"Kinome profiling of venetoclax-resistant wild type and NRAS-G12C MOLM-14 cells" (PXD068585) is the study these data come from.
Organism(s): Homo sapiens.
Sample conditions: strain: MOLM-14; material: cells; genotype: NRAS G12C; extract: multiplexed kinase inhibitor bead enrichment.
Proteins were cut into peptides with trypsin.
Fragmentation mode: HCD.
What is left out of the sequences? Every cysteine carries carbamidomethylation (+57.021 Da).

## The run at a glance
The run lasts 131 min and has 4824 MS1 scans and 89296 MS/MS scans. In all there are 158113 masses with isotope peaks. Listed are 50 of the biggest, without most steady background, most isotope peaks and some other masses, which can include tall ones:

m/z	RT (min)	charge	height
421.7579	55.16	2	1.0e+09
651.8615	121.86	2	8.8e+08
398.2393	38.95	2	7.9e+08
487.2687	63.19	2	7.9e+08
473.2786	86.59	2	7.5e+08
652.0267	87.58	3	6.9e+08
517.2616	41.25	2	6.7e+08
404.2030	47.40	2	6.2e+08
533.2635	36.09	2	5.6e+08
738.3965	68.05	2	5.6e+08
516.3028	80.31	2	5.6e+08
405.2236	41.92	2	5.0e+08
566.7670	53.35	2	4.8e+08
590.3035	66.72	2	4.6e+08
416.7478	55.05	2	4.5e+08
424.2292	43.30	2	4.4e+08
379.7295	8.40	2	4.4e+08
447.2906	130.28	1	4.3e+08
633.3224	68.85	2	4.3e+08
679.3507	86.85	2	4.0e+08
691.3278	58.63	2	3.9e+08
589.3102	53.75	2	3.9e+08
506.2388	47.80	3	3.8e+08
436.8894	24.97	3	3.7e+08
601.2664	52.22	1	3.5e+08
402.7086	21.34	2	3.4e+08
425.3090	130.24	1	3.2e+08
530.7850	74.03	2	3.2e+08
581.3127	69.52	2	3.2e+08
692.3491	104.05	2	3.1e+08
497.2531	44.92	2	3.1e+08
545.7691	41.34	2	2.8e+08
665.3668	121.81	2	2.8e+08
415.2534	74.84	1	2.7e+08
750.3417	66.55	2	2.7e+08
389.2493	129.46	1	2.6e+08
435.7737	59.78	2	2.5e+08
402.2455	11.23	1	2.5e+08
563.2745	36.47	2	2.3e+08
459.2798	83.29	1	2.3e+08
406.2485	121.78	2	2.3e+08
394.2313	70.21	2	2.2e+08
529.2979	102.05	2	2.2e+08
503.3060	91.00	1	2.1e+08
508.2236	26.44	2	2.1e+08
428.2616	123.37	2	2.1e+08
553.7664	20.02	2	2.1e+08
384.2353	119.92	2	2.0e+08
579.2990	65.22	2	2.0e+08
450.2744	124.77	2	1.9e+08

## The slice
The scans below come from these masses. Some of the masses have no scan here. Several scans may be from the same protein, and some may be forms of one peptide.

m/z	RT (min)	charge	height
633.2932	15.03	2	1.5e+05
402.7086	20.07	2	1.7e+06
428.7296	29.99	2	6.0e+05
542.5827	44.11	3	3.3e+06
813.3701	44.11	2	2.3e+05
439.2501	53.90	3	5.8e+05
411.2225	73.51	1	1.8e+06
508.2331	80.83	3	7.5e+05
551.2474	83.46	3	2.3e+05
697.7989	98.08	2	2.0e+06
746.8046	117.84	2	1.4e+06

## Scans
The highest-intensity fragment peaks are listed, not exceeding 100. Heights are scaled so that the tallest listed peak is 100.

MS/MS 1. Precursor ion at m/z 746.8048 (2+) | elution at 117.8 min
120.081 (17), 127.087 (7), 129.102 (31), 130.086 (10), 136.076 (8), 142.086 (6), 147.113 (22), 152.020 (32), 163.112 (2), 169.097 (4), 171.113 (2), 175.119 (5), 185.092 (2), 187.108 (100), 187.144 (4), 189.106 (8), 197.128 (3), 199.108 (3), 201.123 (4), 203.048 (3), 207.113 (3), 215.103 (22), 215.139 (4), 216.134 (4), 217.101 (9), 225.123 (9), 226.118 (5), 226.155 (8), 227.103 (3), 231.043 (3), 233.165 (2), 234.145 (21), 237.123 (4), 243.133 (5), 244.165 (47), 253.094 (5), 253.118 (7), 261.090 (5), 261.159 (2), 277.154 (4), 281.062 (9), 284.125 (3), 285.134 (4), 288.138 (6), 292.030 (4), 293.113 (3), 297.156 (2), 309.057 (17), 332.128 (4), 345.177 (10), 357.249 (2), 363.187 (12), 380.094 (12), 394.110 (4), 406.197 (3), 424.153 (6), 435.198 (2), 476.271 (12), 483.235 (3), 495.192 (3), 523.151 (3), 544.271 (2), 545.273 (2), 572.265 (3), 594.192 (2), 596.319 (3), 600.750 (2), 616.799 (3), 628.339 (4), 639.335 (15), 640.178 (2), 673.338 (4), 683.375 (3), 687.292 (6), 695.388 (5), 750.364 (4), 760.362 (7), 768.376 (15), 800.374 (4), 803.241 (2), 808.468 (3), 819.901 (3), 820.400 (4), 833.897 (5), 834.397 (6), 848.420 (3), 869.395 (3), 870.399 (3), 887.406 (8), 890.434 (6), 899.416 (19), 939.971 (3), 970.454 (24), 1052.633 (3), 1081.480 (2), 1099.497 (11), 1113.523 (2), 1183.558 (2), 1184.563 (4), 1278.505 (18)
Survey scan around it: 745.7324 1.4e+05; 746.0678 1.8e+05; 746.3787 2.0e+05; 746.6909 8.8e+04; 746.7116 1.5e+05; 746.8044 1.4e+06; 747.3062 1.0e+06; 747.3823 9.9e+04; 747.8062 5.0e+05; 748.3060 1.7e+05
Matched peaks: none
Peptide: not identified

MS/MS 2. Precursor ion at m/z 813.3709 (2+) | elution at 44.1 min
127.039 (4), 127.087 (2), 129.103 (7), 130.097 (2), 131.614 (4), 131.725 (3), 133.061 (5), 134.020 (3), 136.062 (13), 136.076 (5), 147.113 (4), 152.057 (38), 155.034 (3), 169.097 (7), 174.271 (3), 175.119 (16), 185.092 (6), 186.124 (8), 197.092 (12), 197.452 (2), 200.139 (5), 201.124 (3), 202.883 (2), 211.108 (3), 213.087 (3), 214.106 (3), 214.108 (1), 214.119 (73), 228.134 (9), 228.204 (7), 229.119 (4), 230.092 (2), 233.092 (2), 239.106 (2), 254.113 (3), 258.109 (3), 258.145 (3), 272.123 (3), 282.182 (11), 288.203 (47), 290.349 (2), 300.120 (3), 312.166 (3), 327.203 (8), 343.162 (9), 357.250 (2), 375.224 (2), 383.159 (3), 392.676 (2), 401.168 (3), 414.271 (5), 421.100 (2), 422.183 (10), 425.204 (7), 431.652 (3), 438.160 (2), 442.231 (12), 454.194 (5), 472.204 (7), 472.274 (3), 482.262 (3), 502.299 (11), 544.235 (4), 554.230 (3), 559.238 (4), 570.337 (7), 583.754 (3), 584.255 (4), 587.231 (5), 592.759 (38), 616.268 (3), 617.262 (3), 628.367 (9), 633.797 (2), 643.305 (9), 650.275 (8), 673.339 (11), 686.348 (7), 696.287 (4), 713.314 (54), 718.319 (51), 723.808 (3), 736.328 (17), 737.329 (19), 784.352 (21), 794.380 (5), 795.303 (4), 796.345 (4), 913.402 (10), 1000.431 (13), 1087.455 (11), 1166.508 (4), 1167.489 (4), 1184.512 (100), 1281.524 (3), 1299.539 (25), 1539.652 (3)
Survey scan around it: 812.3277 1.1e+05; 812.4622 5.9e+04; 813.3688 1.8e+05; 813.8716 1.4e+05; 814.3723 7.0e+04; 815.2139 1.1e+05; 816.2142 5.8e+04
Matched peaks: 175.119 is y1; 422.183 is y3; 559.238 is y4; 616.268 is y5; 713.314 is y6; 784.352 is y7; 392.676 is y7^2; 913.402 is y8; 1000.431 is y9; 1087.455 is y10; 544.235 is y10^2; 1184.512 is y11; 592.759 is y11^2; 1299.539 is y12; 650.275 is y12^2; 214.119 is b2; 327.203 is b3; 442.231 is b4; 696.287 is y6-17; 1166.508 is y11-18; 1167.489 is y11-17; 583.754 is y11-18^2; 1281.524 is y12-18; 197.092 is b2-17; 425.204 is b4-17; 186.124 is a2; 169.097 is AP internal; 185.092 is PS internal; 200.139 is NI-28 internal; 201.124 is ID-28 internal; 213.087 is DP internal; 228.134 is NI internal; 229.119 is ID internal; 254.113 is PSS-18 internal; 272.123 is PSS internal; 300.120 is DPS internal; 343.162 is NID internal; 401.168 is PSSE internal; 472.204 is PSSEA internal; 584.255 is y11-18^2 isotope
Peptide: VNIDPSSEAPGHSCR (prob. 0.99)

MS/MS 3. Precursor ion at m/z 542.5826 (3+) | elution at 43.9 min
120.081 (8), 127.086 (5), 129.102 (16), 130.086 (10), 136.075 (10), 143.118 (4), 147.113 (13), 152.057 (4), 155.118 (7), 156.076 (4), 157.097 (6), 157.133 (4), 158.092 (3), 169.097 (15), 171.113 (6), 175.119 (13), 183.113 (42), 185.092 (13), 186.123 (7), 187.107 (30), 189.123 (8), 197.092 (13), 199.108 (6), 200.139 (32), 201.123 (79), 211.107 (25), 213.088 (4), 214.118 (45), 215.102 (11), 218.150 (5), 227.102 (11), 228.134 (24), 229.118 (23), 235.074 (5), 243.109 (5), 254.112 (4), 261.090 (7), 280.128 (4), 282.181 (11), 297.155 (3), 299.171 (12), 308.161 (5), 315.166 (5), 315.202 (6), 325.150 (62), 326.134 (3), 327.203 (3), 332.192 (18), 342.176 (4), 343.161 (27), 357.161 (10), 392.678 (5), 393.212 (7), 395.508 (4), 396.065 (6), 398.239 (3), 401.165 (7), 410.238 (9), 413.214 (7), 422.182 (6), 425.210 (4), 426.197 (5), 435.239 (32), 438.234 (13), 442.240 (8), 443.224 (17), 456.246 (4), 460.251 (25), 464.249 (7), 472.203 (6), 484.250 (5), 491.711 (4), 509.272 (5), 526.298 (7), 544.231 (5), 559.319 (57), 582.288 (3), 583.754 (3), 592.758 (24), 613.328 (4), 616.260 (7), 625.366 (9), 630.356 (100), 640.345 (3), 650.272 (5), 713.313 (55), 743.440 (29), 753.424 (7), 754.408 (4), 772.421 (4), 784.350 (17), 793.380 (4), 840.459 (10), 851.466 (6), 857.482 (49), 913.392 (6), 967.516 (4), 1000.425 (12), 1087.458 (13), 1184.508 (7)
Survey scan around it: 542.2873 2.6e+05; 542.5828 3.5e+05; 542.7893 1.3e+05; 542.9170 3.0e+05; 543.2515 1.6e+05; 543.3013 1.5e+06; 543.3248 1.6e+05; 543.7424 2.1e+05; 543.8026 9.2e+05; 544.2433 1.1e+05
The same neutral mass as scan 2, at another charge and at about the same time. Shared peaks include that scan's y7^2, y8, y9, y10, y10^2, y11, y11^2 and y12^2.
Matched peaks: 175.119 is y1; 422.182 is y3; 616.260 is y5; 713.313 is y6; 357.161 is y6^2; 784.350 is y7; 392.678 is y7^2; 913.392 is y8; 1000.425 is y9; 1087.458 is y10; 544.231 is y10^2; 1184.508 is y11; 592.758 is y11^2; 650.272 is y12^2; 214.118 is b2; 327.203 is b3; 158.092 is y1-17; 491.711 is y9-18^2; 583.754 is y11-18^2; 197.092 is b2-17; 186.123 is a2; 401.165 is PSSE internal; 472.203 is PSSEA internal
Peptide: VNIDPSSEAPGHSCR (prob. 0.99)
Likely also present: EVNLAVQNAK (2+), giving 147.113 is y1; 218.150 is y2; 229.118 is b2; 332.192 is y3; 343.161 is b3; 456.246 is b4; 460.251 is y4; 559.319 is y5; 630.356 is y6; 743.440 is y7; 754.408 is b7; 857.482 is y8

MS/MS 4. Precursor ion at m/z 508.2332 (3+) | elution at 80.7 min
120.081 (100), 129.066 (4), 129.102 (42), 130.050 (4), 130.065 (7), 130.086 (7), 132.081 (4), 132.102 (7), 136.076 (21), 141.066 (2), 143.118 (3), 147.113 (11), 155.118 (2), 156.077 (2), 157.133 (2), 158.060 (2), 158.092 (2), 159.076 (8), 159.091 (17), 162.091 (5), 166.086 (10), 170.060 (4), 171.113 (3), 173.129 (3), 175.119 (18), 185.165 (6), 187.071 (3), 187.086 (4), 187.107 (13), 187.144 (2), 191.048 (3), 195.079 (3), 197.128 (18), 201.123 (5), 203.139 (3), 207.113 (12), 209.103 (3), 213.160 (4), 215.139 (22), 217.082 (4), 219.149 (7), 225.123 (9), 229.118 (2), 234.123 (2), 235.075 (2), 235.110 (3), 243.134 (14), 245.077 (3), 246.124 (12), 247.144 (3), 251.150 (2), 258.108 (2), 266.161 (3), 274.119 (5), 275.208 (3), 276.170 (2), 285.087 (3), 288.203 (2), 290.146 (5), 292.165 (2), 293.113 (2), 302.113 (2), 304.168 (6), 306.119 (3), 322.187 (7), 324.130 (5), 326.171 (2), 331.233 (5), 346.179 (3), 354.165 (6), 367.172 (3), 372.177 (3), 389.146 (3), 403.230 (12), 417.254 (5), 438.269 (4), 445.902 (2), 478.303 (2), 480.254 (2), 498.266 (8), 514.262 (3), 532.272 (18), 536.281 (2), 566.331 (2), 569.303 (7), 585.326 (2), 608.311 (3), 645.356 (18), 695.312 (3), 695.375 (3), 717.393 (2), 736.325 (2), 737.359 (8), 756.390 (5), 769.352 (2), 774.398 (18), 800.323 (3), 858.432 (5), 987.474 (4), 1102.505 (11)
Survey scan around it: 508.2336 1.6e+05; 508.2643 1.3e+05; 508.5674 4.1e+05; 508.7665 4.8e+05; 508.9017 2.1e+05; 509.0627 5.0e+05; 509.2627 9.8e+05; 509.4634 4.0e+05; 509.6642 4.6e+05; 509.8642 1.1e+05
Matched peaks: 147.113 is y1; 275.208 is y2; 438.269 is y3; 566.331 is y4; 695.375 is y5; 858.432 is y6; 987.474 is y7; 1102.505 is y8; 235.110 is b2; 129.102 is y1-18; 130.086 is y1-17; 207.113 is a2; 389.146 is SWD internal; 120.081 is Imm-F; 136.076 is Imm-Y; 159.091 is Imm-W
Peptide: FSWDEYEQYKK (prob. 0.99)

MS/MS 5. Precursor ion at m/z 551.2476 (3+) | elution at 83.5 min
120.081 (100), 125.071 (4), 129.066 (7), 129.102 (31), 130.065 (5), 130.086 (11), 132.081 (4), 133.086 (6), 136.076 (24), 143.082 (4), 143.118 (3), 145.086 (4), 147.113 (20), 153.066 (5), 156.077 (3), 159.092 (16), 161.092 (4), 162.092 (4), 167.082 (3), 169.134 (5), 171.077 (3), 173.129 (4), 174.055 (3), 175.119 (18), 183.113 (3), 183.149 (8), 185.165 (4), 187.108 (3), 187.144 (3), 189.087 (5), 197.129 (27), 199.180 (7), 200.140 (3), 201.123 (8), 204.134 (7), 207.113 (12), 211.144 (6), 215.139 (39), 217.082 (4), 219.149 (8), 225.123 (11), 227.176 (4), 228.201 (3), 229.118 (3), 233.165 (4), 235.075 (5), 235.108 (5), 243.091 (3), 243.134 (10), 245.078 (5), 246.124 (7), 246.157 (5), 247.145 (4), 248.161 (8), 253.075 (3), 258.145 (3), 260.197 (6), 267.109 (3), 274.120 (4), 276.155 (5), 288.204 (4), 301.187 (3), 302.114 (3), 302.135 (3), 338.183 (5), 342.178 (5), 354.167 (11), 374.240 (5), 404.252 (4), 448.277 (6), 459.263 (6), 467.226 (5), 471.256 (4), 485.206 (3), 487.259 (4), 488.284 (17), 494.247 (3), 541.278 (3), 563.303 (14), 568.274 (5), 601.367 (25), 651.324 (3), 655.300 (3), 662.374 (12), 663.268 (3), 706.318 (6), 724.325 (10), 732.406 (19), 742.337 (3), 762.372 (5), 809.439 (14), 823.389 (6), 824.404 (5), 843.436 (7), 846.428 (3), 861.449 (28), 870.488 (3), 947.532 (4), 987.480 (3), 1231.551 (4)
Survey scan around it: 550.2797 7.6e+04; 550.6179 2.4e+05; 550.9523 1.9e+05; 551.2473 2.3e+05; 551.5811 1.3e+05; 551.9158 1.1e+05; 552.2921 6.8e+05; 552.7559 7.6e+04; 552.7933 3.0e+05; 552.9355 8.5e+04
Compared with scan 4, this peptide measures about 129.04 Da heavier. Shared peaks include that scan's b2. Shifted by that mass: that scan's y1 to 276.155 (y2 here), y2 to 404.252 (y3 here), y6 to 987.480 (y7 here), y8 to 1231.551 (y9 here).
Matched peaks: 276.155 is y2; 404.252 is y3; 987.480 is y7; 494.247 is y7^2; 1231.551 is y9; 235.108 is b2; 258.145 is y2-18; 207.113 is a2; 120.081 is Imm-F; 136.076 is Imm-Y; 159.092 is Imm-W
Peptide: FSWDEYEQYKKE (prob. 0.98)

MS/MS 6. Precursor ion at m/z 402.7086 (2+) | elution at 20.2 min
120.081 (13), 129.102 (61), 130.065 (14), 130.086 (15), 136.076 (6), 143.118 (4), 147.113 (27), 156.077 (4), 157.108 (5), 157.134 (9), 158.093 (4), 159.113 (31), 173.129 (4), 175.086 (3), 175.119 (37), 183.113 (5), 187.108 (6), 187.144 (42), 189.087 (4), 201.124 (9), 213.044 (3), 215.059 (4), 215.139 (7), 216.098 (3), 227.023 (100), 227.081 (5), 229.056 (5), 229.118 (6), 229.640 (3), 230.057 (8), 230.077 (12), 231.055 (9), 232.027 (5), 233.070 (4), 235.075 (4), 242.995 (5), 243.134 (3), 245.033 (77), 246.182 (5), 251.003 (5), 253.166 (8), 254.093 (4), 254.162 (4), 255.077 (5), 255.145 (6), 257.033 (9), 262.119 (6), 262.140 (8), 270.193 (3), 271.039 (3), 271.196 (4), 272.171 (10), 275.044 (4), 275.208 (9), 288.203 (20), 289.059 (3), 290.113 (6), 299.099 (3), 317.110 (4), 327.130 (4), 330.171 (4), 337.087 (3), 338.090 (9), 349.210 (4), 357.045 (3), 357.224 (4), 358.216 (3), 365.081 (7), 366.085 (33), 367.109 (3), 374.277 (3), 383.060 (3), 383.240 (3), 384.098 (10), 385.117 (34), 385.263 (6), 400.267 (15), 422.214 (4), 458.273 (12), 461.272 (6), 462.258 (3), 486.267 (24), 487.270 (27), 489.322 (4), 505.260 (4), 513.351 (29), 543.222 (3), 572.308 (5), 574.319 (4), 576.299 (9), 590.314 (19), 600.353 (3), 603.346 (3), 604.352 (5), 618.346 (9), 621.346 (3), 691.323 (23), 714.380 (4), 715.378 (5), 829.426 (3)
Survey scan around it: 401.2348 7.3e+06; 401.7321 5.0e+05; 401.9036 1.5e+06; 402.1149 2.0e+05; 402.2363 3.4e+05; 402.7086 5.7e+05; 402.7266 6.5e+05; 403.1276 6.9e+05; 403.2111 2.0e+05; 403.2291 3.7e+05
Matched peaks: 147.113 is y1; 262.140 is y2; 462.258 is y4; 576.299 is y5; 691.323 is y6; 229.118 is b2; 129.102 is y1-18; 130.086 is y1-17; 201.124 is a2
Peptide: LDNSIDK (prob. 0.65); alternatively IDNSLDK (prob. 0.25)
Likely also present: LRSEIDNVKK (3+), giving 270.193 is b2; 275.208 is y2; 357.224 is b3; 374.277 is y3; 486.267 is b4; 603.346 is y5; 714.380 is b6

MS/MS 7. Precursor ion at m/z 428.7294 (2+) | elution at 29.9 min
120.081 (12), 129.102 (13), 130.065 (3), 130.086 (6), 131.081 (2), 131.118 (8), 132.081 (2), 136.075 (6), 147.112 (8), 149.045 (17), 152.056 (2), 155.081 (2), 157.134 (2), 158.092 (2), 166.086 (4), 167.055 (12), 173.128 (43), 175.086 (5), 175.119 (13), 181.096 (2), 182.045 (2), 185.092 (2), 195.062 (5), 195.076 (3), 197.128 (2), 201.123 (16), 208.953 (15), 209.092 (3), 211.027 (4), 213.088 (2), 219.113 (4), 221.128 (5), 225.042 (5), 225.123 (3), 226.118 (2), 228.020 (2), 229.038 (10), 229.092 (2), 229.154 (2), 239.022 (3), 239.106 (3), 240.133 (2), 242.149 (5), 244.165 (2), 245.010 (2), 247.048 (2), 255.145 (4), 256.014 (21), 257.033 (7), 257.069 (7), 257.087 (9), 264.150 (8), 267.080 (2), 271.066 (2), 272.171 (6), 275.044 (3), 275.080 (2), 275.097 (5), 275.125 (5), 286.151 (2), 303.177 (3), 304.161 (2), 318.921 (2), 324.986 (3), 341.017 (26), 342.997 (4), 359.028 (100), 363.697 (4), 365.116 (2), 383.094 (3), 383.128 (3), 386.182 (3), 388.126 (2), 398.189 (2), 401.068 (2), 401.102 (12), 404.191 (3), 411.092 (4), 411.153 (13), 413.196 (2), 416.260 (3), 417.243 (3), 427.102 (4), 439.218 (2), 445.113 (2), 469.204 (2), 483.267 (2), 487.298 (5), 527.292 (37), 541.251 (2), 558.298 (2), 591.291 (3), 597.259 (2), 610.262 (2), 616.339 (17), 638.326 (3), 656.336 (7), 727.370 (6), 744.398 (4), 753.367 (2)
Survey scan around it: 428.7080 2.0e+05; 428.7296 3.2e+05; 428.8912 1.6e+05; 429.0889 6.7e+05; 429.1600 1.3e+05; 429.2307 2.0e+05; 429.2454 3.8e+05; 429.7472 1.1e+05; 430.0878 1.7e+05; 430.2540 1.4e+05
Matched peaks: 175.119 is y1; 272.171 is y2; 527.292 is y5; 264.150 is y5^2; 656.336 is y6; 201.123 is b2; 158.092 is y1-17; 255.145 is y2-17; 638.326 is y6-18; 173.128 is a2
Peptide: SLEPGTPR (prob. 0.40)

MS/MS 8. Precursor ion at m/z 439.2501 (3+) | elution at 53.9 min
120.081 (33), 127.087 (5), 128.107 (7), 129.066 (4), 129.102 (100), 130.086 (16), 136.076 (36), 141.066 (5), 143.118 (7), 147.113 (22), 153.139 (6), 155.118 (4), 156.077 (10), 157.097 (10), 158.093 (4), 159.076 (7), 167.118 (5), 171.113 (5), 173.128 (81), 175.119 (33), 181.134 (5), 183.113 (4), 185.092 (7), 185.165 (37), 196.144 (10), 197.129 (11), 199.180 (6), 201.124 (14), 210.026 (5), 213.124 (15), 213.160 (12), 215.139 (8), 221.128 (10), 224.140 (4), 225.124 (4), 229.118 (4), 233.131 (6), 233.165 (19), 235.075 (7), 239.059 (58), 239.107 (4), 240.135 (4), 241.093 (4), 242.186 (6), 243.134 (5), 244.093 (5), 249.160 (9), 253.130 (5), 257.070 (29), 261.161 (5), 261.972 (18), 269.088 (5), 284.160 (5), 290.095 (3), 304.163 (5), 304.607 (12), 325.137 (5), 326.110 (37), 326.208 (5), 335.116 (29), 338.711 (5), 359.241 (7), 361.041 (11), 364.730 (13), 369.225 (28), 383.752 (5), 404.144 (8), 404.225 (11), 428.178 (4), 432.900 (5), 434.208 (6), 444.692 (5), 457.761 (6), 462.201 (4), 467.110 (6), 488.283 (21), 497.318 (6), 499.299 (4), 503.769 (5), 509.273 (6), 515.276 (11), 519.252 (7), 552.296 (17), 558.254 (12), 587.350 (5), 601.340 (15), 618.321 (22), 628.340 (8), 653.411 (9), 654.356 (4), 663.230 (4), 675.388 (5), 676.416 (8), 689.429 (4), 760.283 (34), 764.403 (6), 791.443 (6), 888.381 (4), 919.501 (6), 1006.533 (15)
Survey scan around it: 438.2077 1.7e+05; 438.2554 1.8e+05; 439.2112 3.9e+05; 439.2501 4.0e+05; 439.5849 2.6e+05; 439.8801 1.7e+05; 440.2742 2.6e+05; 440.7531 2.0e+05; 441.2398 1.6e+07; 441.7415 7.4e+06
Matched peaks: 147.113 is y1; 676.416 is y5; 338.711 is y5^2; 791.443 is y6; 919.501 is y7; 1006.533 is y8; 503.769 is y8^2; 552.296 is y9^2; 213.160 is b2; 129.102 is y1-18; 130.086 is y1-17; 185.165 is a2; 136.076 is Imm-Y
Peptide: IVPSQDLRPYK (prob. 0.90)

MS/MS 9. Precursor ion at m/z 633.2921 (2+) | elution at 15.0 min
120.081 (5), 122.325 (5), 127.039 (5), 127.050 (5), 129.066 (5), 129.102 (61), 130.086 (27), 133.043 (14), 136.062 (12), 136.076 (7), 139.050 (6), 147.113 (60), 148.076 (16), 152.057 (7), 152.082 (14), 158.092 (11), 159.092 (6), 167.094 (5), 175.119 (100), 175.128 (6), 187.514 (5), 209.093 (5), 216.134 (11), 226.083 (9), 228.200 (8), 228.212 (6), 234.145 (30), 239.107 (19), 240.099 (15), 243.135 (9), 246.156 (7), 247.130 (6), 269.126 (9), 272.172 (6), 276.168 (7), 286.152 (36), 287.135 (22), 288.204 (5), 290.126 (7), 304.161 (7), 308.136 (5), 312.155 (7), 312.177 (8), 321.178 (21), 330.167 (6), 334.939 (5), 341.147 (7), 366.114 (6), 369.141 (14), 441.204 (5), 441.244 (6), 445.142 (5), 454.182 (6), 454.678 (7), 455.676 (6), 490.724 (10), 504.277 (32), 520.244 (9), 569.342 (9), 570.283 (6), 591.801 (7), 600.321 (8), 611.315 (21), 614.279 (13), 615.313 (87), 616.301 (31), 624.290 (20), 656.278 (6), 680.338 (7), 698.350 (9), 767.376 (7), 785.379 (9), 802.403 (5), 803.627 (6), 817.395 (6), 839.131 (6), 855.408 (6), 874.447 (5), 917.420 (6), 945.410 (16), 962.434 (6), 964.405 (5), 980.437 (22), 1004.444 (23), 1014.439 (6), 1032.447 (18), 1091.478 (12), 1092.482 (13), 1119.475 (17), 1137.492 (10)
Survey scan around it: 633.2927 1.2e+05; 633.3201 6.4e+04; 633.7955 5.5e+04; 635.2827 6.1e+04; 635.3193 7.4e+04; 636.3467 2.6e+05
Matched peaks: 147.113 is y1; 234.145 is y2; 321.178 is y3; 980.437 is y9; 490.724 is y9^2; 286.152 is b2; 611.315 is b5; 698.350 is b6; 785.379 is b7; 945.410 is b8; 1032.447 is b9; 1119.475 is b10; 129.102 is y1-18; 130.086 is y1-17; 216.134 is y2-18; 962.434 is y9-18; 269.126 is b2-17; 680.338 is b6-18; 767.376 is b7-18; 1014.439 is b9-18; 917.420 is a8; 1004.444 is a9; 1091.478 is a10; 624.290 is precursor-18^2; 133.043 is Imm-C(cam); 1092.482 is a10 isotope
Peptide: [Acetyl]-SRPVESSCSSK (prob. 0.65)

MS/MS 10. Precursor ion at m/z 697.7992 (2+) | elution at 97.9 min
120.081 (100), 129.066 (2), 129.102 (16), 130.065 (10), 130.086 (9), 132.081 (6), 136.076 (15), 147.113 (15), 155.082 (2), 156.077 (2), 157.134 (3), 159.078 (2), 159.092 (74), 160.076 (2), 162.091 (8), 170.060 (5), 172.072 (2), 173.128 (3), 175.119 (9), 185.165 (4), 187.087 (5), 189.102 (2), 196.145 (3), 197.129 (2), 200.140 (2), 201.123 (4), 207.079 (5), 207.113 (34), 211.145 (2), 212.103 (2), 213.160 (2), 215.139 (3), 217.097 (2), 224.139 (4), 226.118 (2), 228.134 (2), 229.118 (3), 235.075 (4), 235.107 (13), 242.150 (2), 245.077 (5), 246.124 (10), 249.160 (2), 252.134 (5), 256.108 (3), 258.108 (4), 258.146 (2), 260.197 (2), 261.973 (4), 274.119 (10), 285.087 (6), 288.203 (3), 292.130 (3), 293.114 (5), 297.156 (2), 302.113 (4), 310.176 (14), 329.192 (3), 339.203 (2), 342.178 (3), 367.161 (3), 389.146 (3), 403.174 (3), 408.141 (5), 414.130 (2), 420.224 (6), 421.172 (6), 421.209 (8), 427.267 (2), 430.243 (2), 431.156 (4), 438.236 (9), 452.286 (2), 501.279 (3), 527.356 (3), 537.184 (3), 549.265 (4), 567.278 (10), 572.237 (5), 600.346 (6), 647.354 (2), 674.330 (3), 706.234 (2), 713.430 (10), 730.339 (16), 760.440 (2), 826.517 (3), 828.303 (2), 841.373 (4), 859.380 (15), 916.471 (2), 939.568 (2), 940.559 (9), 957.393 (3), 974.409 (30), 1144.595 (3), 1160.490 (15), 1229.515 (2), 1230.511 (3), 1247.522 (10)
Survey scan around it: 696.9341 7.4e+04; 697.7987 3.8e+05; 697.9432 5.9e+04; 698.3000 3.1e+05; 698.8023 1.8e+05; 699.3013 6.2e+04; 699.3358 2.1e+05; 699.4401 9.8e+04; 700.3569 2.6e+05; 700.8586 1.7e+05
Against scan 4, this peptide measures about 128.09 Da lighter. Recurring here: scan 4's b2 and y1. Moved by the same mass: that scan's y3 to 310.176 (y2 here), y4 to 438.236 (y3 here), y5 to 567.278 (y4 here), y6 to 730.339 (y5 here), y7 to 859.380 (y6 here).
Matched peaks: 147.113 is y1; 310.176 is y2; 438.236 is y3; 567.278 is y4; 730.339 is y5; 859.380 is y6; 974.409 is y7; 1160.490 is y8; 1247.522 is y9; 235.107 is b2; 129.102 is y1-18; 130.086 is y1-17; 420.224 is y3-18; 421.209 is y3-17; 549.265 is y4-18; 841.373 is y6-18; 572.237 is y8-17^2; 1229.515 is y9-18; 217.097 is b2-18; 403.174 is b3-18; 207.113 is a2; 245.077 is DE internal; 246.124 is SW-28 internal; 256.108 is SW-18 internal; 258.108 is EQ internal; 274.119 is SW internal; 292.130 is QY internal; 293.114 is EY internal; 302.113 is WD internal; 389.146 is SWD internal; 408.141 is DEY internal; 421.172 is YEQ internal; 431.156 is WDE internal; 537.184 is DEYE internal; 120.081 is Imm-F; 136.076 is Imm-Y; 159.092 is Imm-W; 1230.511 is y9-18 isotope
Peptide: FSWDEYEQYK (prob. 0.99)

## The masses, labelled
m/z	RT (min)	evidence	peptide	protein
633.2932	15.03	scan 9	[Acetyl]-SRPVESSCSSK (uncertain)	IRAK3, if the peptide is right
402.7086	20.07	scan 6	LDNSIDK (I or L uncertain)	SMC3 (or a close relative)
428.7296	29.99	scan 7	SLEPGTPR (only a guess)	GALK1, if the peptide is right
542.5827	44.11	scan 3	VNIDPSSEAPGHSCR	IRAK3
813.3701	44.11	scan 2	VNIDPSSEAPGHSCR	IRAK3
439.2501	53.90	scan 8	IVPSQDLRPYK	IRAK3
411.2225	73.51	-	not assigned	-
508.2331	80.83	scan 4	FSWDEYEQYKK	IRAK3
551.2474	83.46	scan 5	FSWDEYEQYKKE	IRAK3
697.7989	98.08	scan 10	FSWDEYEQYK	IRAK3
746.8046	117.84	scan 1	not assigned	-

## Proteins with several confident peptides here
- Scans 2, 3, 4, 5, 8 and 10: 5 peptides of Interleukin-1 receptor-associated kinase 3 (IRAK3, Q9Y616). These scans cover residues 548-573 and 585-596 of its 596 residues. Scan 9 may belong here too.